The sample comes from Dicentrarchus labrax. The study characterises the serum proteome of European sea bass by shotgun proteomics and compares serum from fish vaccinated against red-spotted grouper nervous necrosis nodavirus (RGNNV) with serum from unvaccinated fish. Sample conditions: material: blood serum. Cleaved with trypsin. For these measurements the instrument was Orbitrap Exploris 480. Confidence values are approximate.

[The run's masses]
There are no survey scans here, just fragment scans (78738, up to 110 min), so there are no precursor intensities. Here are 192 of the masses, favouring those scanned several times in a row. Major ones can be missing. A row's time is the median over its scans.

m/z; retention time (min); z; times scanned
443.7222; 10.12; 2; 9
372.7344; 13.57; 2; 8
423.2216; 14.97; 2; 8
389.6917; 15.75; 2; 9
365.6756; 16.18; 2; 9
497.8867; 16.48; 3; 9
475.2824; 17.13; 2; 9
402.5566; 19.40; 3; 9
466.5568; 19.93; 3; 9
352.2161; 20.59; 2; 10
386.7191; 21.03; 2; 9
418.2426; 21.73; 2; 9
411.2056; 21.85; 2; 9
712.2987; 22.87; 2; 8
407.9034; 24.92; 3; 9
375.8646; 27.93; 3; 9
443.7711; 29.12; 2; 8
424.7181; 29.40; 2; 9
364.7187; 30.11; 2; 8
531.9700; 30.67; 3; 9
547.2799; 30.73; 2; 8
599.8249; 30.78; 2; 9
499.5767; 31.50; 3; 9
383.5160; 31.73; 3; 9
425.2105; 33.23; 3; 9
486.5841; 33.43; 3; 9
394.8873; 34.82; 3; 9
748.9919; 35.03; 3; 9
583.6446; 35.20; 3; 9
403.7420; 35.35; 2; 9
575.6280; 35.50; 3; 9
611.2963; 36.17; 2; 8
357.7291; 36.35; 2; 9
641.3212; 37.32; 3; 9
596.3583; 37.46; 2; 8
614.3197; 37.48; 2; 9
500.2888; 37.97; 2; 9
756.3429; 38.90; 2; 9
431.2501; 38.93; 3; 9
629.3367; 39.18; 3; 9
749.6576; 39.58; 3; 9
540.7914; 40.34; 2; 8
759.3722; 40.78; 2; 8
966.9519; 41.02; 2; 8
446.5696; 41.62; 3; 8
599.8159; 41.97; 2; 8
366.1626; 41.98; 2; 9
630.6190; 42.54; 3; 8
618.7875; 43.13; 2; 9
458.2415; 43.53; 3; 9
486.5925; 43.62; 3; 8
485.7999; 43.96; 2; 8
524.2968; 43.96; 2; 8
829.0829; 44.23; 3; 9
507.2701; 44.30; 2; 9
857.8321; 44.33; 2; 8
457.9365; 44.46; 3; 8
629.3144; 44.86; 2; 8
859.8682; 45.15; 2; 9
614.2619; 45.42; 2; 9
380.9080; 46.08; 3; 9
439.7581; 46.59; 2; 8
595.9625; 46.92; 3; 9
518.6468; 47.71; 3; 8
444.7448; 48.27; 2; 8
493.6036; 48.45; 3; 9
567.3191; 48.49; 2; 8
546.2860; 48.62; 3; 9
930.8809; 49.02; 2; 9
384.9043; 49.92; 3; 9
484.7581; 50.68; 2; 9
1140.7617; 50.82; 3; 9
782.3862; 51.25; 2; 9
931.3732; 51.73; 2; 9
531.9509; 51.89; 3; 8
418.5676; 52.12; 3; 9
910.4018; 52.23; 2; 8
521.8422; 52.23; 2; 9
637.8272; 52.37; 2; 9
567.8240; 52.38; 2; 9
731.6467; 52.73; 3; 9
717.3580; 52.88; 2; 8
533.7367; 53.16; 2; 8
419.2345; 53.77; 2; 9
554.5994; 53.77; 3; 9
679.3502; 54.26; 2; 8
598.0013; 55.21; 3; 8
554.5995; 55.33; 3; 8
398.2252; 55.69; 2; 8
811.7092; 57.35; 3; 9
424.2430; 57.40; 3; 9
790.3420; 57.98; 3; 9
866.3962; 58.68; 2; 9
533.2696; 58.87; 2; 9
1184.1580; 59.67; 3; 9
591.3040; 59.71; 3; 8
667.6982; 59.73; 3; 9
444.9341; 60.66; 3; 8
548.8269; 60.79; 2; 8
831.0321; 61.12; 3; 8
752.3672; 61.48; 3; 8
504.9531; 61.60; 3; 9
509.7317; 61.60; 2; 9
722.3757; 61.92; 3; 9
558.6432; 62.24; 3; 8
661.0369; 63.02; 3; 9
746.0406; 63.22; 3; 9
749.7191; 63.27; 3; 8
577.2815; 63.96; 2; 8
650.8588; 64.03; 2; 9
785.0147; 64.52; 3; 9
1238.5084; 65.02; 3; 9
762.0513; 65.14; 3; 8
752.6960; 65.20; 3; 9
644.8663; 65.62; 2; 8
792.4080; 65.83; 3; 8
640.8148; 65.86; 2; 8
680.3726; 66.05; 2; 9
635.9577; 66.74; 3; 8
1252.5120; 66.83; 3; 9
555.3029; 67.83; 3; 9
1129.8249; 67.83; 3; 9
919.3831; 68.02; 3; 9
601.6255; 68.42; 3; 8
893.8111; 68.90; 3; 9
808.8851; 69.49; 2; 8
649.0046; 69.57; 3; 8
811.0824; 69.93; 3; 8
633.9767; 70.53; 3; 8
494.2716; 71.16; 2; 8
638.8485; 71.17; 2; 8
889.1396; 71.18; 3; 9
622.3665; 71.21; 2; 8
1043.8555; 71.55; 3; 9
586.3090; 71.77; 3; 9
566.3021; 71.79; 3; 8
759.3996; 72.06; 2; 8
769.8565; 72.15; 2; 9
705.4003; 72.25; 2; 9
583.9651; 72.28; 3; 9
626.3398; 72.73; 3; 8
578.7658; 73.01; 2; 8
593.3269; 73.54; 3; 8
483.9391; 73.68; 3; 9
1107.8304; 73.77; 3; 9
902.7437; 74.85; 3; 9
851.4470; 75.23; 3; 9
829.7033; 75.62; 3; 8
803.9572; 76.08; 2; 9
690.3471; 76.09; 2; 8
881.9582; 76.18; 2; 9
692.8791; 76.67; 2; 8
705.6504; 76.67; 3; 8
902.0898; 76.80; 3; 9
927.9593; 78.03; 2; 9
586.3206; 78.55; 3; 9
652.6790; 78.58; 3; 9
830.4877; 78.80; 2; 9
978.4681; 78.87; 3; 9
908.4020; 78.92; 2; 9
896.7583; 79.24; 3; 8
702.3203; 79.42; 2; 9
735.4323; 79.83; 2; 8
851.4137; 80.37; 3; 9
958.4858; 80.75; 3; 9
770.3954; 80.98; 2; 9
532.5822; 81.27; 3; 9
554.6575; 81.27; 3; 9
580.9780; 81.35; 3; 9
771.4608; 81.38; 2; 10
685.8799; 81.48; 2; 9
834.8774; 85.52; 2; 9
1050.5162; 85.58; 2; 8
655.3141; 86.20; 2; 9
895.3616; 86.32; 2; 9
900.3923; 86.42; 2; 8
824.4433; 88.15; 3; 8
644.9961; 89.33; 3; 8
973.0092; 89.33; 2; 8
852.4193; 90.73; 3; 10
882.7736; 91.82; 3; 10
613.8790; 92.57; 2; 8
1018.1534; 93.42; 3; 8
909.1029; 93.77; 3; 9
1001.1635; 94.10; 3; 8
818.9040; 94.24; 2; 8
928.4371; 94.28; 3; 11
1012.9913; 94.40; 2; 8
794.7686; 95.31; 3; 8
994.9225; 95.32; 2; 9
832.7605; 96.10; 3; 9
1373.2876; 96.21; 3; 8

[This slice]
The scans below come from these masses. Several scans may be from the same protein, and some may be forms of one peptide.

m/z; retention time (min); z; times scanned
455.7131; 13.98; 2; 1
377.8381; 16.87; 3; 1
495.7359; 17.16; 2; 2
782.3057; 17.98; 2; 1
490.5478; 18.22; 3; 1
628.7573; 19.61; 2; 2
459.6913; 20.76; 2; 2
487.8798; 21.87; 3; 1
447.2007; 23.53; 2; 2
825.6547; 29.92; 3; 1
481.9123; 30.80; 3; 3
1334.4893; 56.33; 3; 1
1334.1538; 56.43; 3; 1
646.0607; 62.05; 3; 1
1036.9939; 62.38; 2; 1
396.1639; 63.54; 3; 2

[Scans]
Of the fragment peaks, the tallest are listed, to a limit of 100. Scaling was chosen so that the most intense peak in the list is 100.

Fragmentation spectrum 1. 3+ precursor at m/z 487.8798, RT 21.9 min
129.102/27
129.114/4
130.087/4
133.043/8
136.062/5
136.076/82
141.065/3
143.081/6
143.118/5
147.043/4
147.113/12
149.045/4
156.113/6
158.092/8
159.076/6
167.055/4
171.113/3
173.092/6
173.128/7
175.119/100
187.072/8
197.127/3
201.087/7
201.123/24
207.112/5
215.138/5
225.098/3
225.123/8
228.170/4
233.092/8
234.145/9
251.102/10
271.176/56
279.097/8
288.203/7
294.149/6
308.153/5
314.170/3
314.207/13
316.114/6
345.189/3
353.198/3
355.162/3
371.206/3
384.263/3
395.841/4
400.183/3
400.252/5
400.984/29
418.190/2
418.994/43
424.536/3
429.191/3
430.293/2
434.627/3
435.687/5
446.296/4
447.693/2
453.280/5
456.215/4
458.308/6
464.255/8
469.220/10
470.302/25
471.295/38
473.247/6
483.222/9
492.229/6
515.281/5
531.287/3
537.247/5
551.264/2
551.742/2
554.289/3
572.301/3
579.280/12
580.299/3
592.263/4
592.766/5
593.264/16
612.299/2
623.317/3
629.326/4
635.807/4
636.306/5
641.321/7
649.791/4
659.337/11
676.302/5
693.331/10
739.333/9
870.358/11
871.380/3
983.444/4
Peaks accounted for:
mz,ion
147.113,y1
234.145,y2
371.206,y3
739.333,y6
870.358,y7
435.687,y7(2+)
983.444,y8
492.229,y8(2+)
649.791,y11(2+)
279.097,b2
592.263,b5
129.102,y1-H2O
130.087,y1-NH3
353.198,y3-H2O
483.222,y8-H2O(2+)
251.102,a2
314.170,internal AEL
316.114,internal DAE
133.043,imm. C(cam)
136.076,imm. Y
Candidate sequences: {"YDAELMC[Carbamidomethyl]HAHSK": "99%"}

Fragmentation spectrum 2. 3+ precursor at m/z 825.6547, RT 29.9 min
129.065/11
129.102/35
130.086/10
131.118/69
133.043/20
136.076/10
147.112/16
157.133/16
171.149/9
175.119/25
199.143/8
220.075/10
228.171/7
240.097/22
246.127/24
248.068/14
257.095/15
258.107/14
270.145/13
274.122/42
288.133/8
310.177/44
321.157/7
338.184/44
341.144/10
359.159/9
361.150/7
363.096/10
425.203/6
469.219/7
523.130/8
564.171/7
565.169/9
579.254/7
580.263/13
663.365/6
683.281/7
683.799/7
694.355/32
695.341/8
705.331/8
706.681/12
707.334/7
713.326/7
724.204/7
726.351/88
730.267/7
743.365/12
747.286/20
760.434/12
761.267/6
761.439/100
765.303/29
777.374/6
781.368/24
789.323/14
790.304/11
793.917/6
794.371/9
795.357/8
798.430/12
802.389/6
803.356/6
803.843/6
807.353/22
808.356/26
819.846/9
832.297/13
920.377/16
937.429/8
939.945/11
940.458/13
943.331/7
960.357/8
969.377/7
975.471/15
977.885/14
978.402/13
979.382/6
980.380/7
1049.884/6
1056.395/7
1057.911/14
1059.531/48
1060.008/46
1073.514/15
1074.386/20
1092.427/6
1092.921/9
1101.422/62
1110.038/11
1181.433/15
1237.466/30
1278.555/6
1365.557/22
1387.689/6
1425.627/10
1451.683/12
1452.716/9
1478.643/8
Peaks accounted for:
mz,ion
147.112,y1
310.177,y2
425.203,y3
832.297,y6
960.357,y7
1074.386,y8
1237.466,y9
1365.557,y10
683.281,y10(2+)
1478.643,y11
819.846,y12(2+)
920.377,y14(2+)
977.885,y15(2+)
1057.911,y16(2+)
1101.422,y17(2+)
1181.433,y18(2+)
274.122,b2
361.150,b3
129.102,y1-H2O
130.086,y1-NH3
943.331,y7-NH3
1056.395,y8-H2O
969.377,y15-NH3(2+)
1092.427,y17-H2O(2+)
1092.921,y17-NH3(2+)
246.127,a2
363.096,internal SC[Carbamidomethyl]D
523.130,internal C[Carbamidomethyl]SC[Carbamidomethyl]D
133.043,imm. C(cam)
136.076,imm. Y
Candidate sequences: {"LC[Carbamidomethyl]SC[Carbamidomethyl]DSNC[Carbamidomethyl]IKYNQC[Carbamidomethyl]C[Carbamidomethyl]SDYK": "99%"}

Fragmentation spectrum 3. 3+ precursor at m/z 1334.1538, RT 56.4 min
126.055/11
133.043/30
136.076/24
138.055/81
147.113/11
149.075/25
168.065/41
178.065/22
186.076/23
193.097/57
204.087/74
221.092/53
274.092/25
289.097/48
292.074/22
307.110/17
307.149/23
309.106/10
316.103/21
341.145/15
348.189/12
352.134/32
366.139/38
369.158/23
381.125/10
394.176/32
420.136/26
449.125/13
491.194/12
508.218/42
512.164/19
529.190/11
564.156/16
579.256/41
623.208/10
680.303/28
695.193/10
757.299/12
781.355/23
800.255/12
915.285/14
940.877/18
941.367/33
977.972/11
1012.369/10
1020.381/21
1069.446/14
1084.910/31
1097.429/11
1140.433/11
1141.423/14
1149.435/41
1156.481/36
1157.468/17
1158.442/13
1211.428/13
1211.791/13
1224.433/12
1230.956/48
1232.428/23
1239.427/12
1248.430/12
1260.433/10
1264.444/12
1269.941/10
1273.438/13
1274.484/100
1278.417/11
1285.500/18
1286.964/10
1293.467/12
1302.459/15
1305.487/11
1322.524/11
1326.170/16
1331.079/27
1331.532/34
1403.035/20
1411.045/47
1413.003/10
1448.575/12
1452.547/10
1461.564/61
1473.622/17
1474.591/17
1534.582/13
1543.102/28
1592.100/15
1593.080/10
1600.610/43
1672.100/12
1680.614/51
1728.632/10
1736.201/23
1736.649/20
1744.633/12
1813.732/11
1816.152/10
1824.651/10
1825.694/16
Peaks accounted for:
mz,ion
147.113,y1
307.149,y2
394.176,y3
508.218,y4
579.256,y5
680.303,y6
781.355,y7
941.367,y8
1069.446,y9
1156.481,y10
1285.500,y11
1448.575,y12
1020.381,y16(2+)
1084.910,y17(2+)
1149.435,y18(2+)
1230.956,y19(2+)
1274.484,y20(2+)
1411.045,y22(2+)
1461.564,y23(2+)
1543.102,y24(2+)
1600.610,y25(2+)
1680.614,y26(2+)
1744.633,y27(2+)
1824.651,y28(2+)
221.092,b2
352.134,b3
512.164,b4
800.255,b6
915.285,b7
491.194,y4-NH3
1140.433,y18-H2O(2+)
1322.524,y21-NH3(2+)
1452.547,y23-H2O(2+)
1534.582,y24-NH3(2+)
1592.100,y25-NH3(2+)
1672.100,y26-NH3(2+)
1816.152,y28-NH3(2+)
193.097,a2
289.097,internal C[Carbamidomethyl]Q
420.136,internal MC[Carbamidomethyl]Q
449.125,internal C[Carbamidomethyl]QC[Carbamidomethyl]
564.156,internal C[Carbamidomethyl]QC[Carbamidomethyl]D
133.043,imm. C(cam)
136.076,imm. Y
Candidate sequences: {"GYMC[Carbamidomethyl]QC[Carbamidomethyl]DYTC[Carbamidomethyl]LSYEEC[Carbamidomethyl]C[Carbamidomethyl]RDYESQC[Carbamidomethyl]TTANSC[Carbamidomethyl]K isolated at M+1": "99%"}

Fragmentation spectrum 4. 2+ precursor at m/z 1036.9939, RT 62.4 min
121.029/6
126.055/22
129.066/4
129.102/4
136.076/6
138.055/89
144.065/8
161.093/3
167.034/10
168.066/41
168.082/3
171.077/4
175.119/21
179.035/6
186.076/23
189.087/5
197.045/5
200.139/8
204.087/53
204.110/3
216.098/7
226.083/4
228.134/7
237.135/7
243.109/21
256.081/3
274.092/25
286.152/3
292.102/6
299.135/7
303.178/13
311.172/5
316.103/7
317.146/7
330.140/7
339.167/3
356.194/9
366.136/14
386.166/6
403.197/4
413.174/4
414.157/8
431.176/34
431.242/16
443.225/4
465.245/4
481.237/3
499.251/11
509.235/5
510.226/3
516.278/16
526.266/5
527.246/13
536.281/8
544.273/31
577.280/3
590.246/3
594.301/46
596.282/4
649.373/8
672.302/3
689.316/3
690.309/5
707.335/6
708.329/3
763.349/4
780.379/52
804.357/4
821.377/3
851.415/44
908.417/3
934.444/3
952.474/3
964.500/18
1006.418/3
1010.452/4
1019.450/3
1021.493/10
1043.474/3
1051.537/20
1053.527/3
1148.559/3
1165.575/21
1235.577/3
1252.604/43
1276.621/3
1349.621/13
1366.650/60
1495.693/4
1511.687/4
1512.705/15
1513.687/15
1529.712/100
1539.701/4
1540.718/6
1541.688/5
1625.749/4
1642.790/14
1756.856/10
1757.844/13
Peaks accounted for:
mz,ion
175.119,y1
303.178,y2
594.301,y4
780.379,y5
851.415,y6
964.500,y7
1051.537,y8
526.266,y8(2+)
1165.575,y9
1252.604,y10
1366.650,y11
1529.712,y12
1642.790,y13
1756.856,y14
189.087,b2
317.146,b3
544.273,b5
707.335,b6
821.377,b7
908.417,b8
286.152,y2-NH3
763.349,y5-NH3
1148.559,y9-NH3
1235.577,y10-NH3
1349.621,y11-NH3
934.444,y15-NH3(2+)
171.077,b2-H2O
299.135,b3-H2O
413.174,b4-H2O
414.157,b4-NH3
527.246,b5-NH3
690.309,b6-NH3
804.357,b7-NH3
161.093,a2
516.278,a5
200.139,internal NI-CO
216.098,internal SQ
228.134,internal NI
243.109,internal QN
330.140,internal SQN
356.194,internal QNI
443.225,internal SQNI
136.076,imm. Y
Candidate sequences: {"TSQNIYNSNSLAWYQQR": "99%"}

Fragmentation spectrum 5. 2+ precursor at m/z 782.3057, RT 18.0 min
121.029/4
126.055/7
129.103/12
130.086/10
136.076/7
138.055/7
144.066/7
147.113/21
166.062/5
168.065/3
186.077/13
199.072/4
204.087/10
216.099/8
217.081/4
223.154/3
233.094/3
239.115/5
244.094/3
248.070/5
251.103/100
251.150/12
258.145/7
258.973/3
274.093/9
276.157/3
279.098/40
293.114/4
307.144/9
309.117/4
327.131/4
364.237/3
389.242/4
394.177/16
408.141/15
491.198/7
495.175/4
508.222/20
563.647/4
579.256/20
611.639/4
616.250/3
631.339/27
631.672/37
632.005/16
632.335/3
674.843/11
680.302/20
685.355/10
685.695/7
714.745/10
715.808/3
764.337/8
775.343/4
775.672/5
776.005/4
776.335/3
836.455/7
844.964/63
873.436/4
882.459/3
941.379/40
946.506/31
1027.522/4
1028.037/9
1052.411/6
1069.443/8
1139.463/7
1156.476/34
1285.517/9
Peaks accounted for:
mz,ion
147.113,y1
307.144,y2
394.177,y3
508.222,y4
579.256,y5
680.302,y6
941.379,y8
1069.443,y9
1156.476,y10
1285.517,y11
279.098,b2
408.141,b3
495.175,b4
129.103,y1-H2O
130.086,y1-NH3
491.198,y4-NH3
1052.411,y9-NH3
251.103,a2
199.072,internal ES-H2O
216.099,internal SQ
217.081,internal ES
248.070,internal SC[Carbamidomethyl]
293.114,internal YE
136.076,imm. Y
Candidate sequences: {"DYESQC[Carbamidomethyl]TTANSC[Carbamidomethyl]K": "99%"}

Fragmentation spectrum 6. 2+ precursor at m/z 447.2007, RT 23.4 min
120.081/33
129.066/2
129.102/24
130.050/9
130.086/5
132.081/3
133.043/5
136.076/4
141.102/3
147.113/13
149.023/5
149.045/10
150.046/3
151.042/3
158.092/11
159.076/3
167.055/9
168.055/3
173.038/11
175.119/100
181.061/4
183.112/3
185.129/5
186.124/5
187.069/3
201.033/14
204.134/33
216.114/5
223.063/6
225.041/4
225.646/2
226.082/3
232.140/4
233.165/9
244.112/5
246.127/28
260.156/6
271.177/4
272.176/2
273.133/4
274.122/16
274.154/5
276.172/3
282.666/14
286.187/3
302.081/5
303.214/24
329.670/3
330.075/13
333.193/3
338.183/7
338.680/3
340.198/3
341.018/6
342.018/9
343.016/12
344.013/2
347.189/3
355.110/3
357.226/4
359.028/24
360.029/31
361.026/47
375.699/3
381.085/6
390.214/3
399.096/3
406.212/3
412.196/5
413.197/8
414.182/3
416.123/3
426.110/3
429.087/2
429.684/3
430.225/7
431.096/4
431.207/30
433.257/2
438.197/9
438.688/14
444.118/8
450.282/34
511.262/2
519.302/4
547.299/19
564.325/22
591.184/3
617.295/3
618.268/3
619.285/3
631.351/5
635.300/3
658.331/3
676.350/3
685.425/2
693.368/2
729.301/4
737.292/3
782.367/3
Peaks accounted for:
mz,ion
175.119,y1
303.214,y2
450.282,y3
564.325,y4
282.666,y4(2+)
693.368,y5
347.189,y5(2+)
375.699,y6(2+)
201.033,b2
330.075,b3
444.118,b4
591.184,b5
158.092,y1-NH3
286.187,y2-NH3
433.257,y3-NH3
547.299,y4-NH3
274.154,y4-NH3(2+)
338.183,y5-H2O(2+)
426.110,b4-H2O
173.038,a2
302.081,a3
416.123,a4
438.197,p-H2O(2+)
438.688,p-NH3(2+)
159.076,internal GE-CO
187.069,internal GE
276.172,internal FK
390.214,internal NFK
120.081,imm. F
Candidate sequences: {"C[Pyro-carbamidomethyl]GENFKR": "90%"}

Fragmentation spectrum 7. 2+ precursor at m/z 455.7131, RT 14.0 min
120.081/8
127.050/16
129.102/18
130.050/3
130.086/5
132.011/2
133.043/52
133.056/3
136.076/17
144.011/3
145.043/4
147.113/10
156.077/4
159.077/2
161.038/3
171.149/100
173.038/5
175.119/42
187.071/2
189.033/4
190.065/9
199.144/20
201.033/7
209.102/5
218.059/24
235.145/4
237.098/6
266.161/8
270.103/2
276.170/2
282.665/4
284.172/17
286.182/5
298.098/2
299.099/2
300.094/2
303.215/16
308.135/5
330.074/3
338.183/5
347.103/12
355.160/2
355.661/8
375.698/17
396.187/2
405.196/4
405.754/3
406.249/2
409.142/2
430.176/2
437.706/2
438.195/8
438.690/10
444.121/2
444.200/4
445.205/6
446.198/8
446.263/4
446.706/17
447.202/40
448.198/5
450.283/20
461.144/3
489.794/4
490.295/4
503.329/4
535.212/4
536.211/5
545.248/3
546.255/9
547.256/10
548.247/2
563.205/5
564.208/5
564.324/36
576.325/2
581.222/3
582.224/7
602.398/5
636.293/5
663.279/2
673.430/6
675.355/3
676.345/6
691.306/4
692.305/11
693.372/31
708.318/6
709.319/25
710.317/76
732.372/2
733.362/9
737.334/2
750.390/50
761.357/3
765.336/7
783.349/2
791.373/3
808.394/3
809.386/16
Against scan 6, the neutral mass is about 17.02 Da heavier. The peaks in common include that scan's y1, y2, y3, y4, y4(2+), y5 and y6(2+). Moved by the same mass: scan 6's b2 to 218.059, b3 to 347.103, b4 to 461.144.
Peaks accounted for:
mz,ion
175.119,y1
303.215,y2
450.283,y3
564.324,y4
282.665,y4(2+)
693.372,y5
750.390,y6
375.698,y6(2+)
218.059,b2
347.103,b3
461.144,b4
675.355,y5-H2O
676.345,y5-NH3
338.183,y5-H2O(2+)
732.372,y6-H2O
733.362,y6-NH3
444.121,b4-NH3
133.043,a1
190.065,a2
446.706,p-H2O(2+)
447.202,p-NH3(2+)
159.077,internal GE-CO
187.071,internal GE
276.170,internal FK
120.081,imm. F
Candidate sequences: {"C[Carbamidomethyl]GENFKR": "99%"}

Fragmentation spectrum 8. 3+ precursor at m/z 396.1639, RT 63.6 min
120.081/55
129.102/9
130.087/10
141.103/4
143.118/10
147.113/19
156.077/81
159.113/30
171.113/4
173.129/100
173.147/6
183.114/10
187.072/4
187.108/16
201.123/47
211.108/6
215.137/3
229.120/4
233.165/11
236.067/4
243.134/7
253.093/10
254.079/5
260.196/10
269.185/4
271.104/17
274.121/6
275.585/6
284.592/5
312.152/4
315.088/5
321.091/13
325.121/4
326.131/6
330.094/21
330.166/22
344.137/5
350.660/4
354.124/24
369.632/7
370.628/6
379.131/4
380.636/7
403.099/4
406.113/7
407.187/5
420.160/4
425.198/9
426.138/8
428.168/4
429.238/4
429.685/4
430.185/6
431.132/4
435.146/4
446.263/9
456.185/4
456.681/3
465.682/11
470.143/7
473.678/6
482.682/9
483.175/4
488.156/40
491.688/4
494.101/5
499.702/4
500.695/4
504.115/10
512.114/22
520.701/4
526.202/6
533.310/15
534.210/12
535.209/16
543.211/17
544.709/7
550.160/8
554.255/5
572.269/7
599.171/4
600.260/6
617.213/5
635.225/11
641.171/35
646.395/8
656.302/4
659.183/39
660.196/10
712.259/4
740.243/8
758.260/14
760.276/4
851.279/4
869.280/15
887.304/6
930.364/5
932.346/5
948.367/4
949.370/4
Peaks accounted for: nothing assigned
Candidate sequences: unknown

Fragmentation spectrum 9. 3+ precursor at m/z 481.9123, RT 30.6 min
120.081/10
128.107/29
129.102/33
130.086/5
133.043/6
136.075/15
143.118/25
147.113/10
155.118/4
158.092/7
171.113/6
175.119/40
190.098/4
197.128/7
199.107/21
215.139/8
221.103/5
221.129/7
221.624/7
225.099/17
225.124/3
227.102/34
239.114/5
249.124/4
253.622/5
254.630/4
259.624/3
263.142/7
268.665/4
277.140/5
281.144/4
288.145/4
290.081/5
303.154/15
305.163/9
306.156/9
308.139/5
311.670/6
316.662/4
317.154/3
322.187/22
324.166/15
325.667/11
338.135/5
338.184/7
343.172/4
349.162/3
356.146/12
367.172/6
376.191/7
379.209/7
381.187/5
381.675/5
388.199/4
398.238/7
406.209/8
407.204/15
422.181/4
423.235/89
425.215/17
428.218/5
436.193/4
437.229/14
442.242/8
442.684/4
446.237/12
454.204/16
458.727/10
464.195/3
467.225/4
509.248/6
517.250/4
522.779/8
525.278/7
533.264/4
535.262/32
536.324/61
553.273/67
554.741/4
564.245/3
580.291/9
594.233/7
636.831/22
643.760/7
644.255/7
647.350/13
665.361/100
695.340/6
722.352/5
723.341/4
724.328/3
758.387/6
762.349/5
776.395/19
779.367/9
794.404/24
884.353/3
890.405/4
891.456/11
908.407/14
Peaks accounted for:
mz,ion
175.119,y1
322.187,y2
423.235,y3
536.324,y4
268.665,y4(2+)
665.361,y5
794.404,y6
891.456,y7
446.237,y7(2+)
338.184,b3
425.215,b4
553.273,b5
277.140,b5(2+)
325.667,b6(2+)
779.367,b7
908.407,b8
158.092,y1-NH3
305.163,y2-NH3
406.209,y3-NH3
647.350,y5-H2O
776.395,y6-H2O
437.229,y7-H2O(2+)
407.204,b4-H2O
535.262,b5-H2O
316.662,b6-H2O(2+)
317.154,b6-NH3(2+)
762.349,b7-NH3
381.187,b7-H2O(2+)
381.675,b7-NH3(2+)
890.405,b8-H2O
525.278,a5
197.128,internal IT-H2O
199.107,internal PE-CO
215.139,internal IT
221.129,internal TF-CO
225.099,internal SH
227.102,internal PE
249.124,internal TF
338.135,internal PEE-H2O
356.146,internal PEE
120.081,imm. F
Candidate sequences: {"ISHSQPEEITFR": "75%"}

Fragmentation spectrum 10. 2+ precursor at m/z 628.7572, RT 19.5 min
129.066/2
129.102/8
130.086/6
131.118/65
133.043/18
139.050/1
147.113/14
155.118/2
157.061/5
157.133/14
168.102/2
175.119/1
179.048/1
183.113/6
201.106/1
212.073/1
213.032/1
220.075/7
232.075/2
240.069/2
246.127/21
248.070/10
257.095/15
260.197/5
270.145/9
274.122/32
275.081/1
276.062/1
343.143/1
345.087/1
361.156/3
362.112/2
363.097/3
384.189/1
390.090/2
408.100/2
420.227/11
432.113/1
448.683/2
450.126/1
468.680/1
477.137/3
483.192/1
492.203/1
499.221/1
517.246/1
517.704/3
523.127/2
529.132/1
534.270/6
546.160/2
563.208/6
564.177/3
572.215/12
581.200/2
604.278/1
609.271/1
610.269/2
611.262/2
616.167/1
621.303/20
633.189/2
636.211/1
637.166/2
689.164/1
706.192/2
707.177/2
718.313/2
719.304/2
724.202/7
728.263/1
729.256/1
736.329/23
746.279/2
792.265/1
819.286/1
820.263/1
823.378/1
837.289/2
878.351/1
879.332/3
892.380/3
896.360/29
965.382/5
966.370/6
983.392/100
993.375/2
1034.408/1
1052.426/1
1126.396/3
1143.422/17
Compared with scan 2, this peptide measures about 1218.44 Da lighter. The peaks in common include that scan's b2, b3 and y1. Moved by the same mass, divided by the ion's charge: scan 2's y11 to 260.197 (y2 here), y16(2+) to 448.683 (y7(2+) here), y17(2+) to 492.203 (y8(2+) here), y18(2+) to 572.215 (y9(2+) here).
Peaks accounted for:
mz,ion
147.113,y1
260.197,y2
420.227,y3
534.270,y4
621.303,y5
736.329,y6
896.360,y7
448.683,y7(2+)
983.392,y8
492.203,y8(2+)
1143.422,y9
572.215,y9(2+)
274.122,b2
361.156,b3
636.211,b5
837.289,b7
129.102,y1-H2O
130.086,y1-NH3
517.246,y4-NH3
604.278,y5-NH3
718.313,y6-H2O
719.304,y6-NH3
878.351,y7-H2O
879.332,y7-NH3
965.382,y8-H2O
966.370,y8-NH3
483.192,y8-H2O(2+)
1126.396,y9-NH3
563.208,y9-H2O(2+)
343.143,b3-H2O
820.263,b7-NH3
246.127,a2
220.075,internal C[Carbamidomethyl]S-CO
248.070,internal C[Carbamidomethyl]S
275.081,internal NC[Carbamidomethyl]
276.062,internal C[Carbamidomethyl]D
345.087,internal SC[Carbamidomethyl]D-H2O
362.112,internal SNC[Carbamidomethyl]
363.097,internal SC[Carbamidomethyl]D
390.090,internal C[Carbamidomethyl]SC[Carbamidomethyl]-H2O
408.100,internal C[Carbamidomethyl]SC[Carbamidomethyl]
450.126,internal SC[Carbamidomethyl]DS
477.137,internal C[Carbamidomethyl]DSN
523.127,internal C[Carbamidomethyl]SC[Carbamidomethyl]D
133.043,imm. C(cam)
Candidate sequences: {"LC[Carbamidomethyl]SC[Carbamidomethyl]DSNC[Carbamidomethyl]IK": "99%"}

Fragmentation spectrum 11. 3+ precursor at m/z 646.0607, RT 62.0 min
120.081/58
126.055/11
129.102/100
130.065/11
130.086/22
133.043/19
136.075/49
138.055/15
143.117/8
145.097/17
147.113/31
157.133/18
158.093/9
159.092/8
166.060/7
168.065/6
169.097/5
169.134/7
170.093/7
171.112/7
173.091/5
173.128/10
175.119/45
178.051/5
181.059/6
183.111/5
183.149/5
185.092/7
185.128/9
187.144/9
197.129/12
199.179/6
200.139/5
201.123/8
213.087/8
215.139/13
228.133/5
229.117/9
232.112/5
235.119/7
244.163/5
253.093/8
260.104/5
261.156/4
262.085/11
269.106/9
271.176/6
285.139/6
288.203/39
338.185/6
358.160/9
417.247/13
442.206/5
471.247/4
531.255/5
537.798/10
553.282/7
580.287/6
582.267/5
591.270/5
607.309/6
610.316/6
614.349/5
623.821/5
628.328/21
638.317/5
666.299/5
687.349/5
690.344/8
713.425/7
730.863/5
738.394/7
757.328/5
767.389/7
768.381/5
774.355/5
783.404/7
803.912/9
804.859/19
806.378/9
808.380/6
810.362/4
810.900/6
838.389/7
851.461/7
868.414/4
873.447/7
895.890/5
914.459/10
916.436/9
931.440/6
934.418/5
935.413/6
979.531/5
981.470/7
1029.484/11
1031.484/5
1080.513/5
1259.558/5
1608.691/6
Peaks accounted for: nothing assigned
Candidate sequences: not identified

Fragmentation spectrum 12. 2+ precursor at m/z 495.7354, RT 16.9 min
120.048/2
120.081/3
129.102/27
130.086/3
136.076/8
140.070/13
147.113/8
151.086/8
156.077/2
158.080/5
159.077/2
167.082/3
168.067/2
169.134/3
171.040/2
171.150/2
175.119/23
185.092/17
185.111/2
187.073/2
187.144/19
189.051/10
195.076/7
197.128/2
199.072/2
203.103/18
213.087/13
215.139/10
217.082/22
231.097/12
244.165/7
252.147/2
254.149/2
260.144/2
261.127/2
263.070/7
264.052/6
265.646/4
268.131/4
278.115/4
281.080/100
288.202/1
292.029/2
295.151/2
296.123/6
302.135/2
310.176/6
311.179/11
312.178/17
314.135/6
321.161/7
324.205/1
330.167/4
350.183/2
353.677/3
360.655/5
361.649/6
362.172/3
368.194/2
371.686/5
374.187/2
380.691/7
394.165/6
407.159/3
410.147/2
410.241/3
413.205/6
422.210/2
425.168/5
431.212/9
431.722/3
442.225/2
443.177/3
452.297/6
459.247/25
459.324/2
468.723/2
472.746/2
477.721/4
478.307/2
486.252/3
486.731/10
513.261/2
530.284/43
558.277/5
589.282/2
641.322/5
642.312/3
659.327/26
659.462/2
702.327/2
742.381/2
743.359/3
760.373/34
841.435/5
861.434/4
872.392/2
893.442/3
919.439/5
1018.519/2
Peaks accounted for:
mz,ion
175.119,y1
312.178,y2
459.247,y3
530.284,y4
265.646,y4(2+)
659.327,y5
330.167,y5(2+)
760.373,y6
380.691,y6(2+)
431.212,y7(2+)
231.097,b2
295.151,y2-NH3
442.225,y3-NH3
513.261,y4-NH3
641.322,y5-H2O
321.161,y5-H2O(2+)
371.686,y6-H2O(2+)
422.210,y7-H2O(2+)
213.087,b2-H2O
314.135,b3-H2O
443.177,b4-H2O
203.103,a2
486.731,p-H2O(2+)
302.135,internal TEA
120.081,imm. F
Candidate sequences: {"ETTEAFHR": "99%"}

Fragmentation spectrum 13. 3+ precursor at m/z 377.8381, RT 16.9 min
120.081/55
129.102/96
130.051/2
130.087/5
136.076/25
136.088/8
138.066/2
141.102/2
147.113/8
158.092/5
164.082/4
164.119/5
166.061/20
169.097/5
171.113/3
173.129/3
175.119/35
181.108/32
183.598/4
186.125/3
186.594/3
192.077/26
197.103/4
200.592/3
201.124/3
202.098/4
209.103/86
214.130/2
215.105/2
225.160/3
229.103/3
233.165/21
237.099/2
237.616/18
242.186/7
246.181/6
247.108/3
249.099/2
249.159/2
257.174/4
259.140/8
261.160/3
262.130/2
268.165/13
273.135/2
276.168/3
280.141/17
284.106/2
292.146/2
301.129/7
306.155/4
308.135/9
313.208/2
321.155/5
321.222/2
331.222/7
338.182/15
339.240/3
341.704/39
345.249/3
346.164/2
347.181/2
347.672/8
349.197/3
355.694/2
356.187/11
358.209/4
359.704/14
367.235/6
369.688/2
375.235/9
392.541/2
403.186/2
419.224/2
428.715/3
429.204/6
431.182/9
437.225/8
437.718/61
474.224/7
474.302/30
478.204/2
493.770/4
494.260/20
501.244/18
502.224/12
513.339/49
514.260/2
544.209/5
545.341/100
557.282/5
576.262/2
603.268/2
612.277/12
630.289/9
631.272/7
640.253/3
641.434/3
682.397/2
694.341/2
Peaks accounted for:
mz,ion
175.119,y1
338.182,y2
501.244,y3
630.289,y4
214.130,b2
431.182,b4
502.224,b5
158.092,y1-NH3
321.155,y2-NH3
612.277,y4-H2O
197.103,b2-NH3
346.164,a3
403.186,a4
474.224,a5
136.076,imm. Y
Candidate sequences: {"GRC[Carbamidomethyl]GAEYYR": "90%"}

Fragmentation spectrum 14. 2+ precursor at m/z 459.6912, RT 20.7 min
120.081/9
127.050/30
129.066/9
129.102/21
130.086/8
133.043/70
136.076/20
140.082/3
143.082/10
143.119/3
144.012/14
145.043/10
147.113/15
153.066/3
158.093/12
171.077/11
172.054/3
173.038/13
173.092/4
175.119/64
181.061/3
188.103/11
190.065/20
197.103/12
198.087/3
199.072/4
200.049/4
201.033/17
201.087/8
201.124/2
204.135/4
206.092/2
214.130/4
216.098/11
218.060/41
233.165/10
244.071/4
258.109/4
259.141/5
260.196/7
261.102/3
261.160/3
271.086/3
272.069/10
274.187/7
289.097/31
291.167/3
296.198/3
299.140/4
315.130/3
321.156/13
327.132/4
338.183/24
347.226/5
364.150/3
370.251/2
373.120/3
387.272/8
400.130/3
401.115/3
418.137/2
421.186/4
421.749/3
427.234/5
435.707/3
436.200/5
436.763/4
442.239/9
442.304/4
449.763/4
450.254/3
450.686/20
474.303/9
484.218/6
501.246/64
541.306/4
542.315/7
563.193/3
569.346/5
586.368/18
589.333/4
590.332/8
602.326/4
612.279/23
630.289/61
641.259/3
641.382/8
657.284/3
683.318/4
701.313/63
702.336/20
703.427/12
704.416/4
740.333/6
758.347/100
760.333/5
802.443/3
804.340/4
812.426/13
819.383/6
Relative to scan 13, the neutral mass is about 213.12 Da lighter. The peaks in common include that scan's y1, y2, y3 and y4. Moved by the same mass: that scan's b4 to 218.060 (b2 here), b5 to 289.097 (b3 here).
Peaks accounted for:
mz,ion
175.119,y1
338.183,y2
501.246,y3
630.289,y4
758.347,y6
218.060,b2
289.097,b3
418.137,b4
158.093,y1-NH3
321.156,y2-NH3
484.218,y3-NH3
612.279,y4-H2O
683.318,y5-H2O
740.333,y6-H2O
200.049,b2-H2O
271.086,b3-H2O
400.130,b4-H2O
563.193,b5-H2O
133.043,a1
190.065,a2
261.102,a3
450.686,p-H2O(2+)
129.066,internal GA
173.092,internal AE-CO
201.087,internal AE
258.109,internal GAE
299.140,internal YY-CO
327.132,internal YY
364.150,internal AEY
136.076,imm. Y
Candidate sequences: {"C[Carbamidomethyl]GAEYYR": "99%"}
Looks chimeric with: GRIDVVTR, 2+, precursor 458.27. Ions: b2 214.130, b4 442.239, y4 474.303, b5 541.306, y5 589.333

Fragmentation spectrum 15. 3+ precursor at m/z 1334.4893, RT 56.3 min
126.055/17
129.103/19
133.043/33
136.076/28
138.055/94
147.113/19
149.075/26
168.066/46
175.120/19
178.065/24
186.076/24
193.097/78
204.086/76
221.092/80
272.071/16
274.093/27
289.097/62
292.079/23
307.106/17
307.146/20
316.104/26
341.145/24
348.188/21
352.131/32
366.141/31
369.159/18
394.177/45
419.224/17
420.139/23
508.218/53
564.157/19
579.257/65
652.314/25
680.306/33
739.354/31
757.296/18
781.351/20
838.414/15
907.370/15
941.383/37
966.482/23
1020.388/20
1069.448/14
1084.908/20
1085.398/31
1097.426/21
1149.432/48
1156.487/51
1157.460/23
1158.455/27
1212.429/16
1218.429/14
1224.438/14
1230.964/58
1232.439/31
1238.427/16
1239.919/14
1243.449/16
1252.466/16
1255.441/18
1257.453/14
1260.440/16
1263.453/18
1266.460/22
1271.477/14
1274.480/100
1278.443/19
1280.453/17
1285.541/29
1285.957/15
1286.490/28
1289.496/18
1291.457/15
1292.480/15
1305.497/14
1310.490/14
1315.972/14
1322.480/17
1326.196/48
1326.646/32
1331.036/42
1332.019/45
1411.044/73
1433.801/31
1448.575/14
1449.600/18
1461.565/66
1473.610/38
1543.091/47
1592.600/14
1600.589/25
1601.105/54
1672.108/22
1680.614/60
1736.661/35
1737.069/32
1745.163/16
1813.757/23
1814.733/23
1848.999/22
Peaks accounted for:
mz,ion
147.113,y1
307.146,y2
394.177,y3
508.218,y4
579.257,y5
680.306,y6
781.351,y7
941.383,y8
1069.448,y9
1156.487,y10
1448.575,y12
1020.388,y16(2+)
1084.908,y17(2+)
1149.432,y18(2+)
1230.964,y19(2+)
1274.480,y20(2+)
1331.036,y21(2+)
1411.044,y22(2+)
1461.565,y23(2+)
1543.091,y24(2+)
1600.589,y25(2+)
1680.614,y26(2+)
221.092,b2
352.131,b3
129.103,y1-H2O
1672.108,y26-NH3(2+)
193.097,a2
420.139,internal MC[Carbamidomethyl]Q
564.157,internal C[Carbamidomethyl]QC[Carbamidomethyl]D
133.043,imm. C(cam)
136.076,imm. Y
1601.105,y25(2+) 13C
Candidate sequences: {"GYMC[Carbamidomethyl]QC[Carbamidomethyl]DYTC[Carbamidomethyl]LSYEEC[Carbamidomethyl]C[Carbamidomethyl]RDYESQC[Carbamidomethyl]TTANSC[Carbamidomethyl]K isolated at M+2": "99%"}

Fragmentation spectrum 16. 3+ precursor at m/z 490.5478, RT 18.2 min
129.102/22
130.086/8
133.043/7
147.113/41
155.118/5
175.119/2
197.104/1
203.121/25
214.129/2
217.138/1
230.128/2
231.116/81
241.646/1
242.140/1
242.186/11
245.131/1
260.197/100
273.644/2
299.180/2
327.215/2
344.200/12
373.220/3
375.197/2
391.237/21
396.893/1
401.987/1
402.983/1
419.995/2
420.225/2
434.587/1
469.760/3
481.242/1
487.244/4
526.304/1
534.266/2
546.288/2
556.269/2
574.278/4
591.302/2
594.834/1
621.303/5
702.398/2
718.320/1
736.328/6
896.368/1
Relative to scan 10, the neutral mass is about 213.12 Da heavier. Recurring here: scan 10's y1, y2, y3, y4, y5, y6 and y7. Moved by the same mass: scan 10's b2 to 487.244 (b4 here), b3 to 574.278 (b5 here).
Peaks accounted for:
mz,ion
147.113,y1
260.197,y2
420.225,y3
534.266,y4
621.303,y5
736.328,y6
896.368,y7
214.129,b2
327.215,b3
487.244,b4
574.278,b5
129.102,y1-H2O
130.086,y1-NH3
242.186,y2-H2O
718.320,y6-H2O
197.104,b2-NH3
556.269,b5-H2O
133.043,imm. C(cam)
Candidate sequences: {"GRLC[Carbamidomethyl]SC[Carbamidomethyl]DSNC[Carbamidomethyl]IK": "99%"}

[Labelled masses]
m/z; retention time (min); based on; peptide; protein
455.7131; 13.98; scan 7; C[Carbamidomethyl]GENFKR; prg4b
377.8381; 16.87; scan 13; GRC[Carbamidomethyl]GAEYYR; prg4b
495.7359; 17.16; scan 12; ETTEAFHR; ctbs
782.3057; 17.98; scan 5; DYESQC[Carbamidomethyl]TTANSC[Carbamidomethyl]K; prg4b
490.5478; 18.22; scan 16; GRLC[Carbamidomethyl]SC[Carbamidomethyl]DSNC[Carbamidomethyl]IK; prg4b
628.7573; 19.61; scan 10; LC[Carbamidomethyl]SC[Carbamidomethyl]DSNC[Carbamidomethyl]IK; prg4b
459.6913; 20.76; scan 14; C[Carbamidomethyl]GAEYYR; prg4b
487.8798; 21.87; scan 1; YDAELMC[Carbamidomethyl]HAHSK; ctbs
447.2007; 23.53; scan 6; C[Pyro-carbamidomethyl]GENFKR; prg4b
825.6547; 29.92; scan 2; LC[Carbamidomethyl]SC[Carbamidomethyl]DSNC[Carbamidomethyl]IKYNQC[Carbamidomethyl]C[Carbamidomethyl]SDYK; prg4b
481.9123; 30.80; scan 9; ISHSQPEEITFR (uncertain); -
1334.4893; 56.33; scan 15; GYMC[Carbamidomethyl]QC[Carbamidomethyl]DYTC[Carbamidomethyl]LSYEEC[Carbamidomethyl]C[Carbamidomethyl]RDYESQC[Carbamidomethyl]TTANSC[Carbamidomethyl]K isolated at M+2; prg4b
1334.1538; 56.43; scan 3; GYMC[Carbamidomethyl]QC[Carbamidomethyl]DYTC[Carbamidomethyl]LSYEEC[Carbamidomethyl]C[Carbamidomethyl]RDYESQC[Carbamidomethyl]TTANSC[Carbamidomethyl]K isolated at M+1; prg4b
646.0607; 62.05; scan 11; unknown; -
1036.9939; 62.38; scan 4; TSQNIYNSNSLAWYQQR; Ig-like domain-containing protein (A0A8C4FG01)
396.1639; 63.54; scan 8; unknown; -

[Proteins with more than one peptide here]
- Scans 1 and 12: 2 peptides of Di-N-acetylchitobiase (ctbs, A0A8C4NX33). These scans cover residues 66-77 and 141-148 of its 360 residues.
- Scans 2, 3, 5, 6, 7, 10, 13, 14, 15 and 16: 8 peptides of Proteoglycan 4b (prg4b, A0A8C4IS11). These scans cover residues 27-66 and 69-96 of its 737 residues.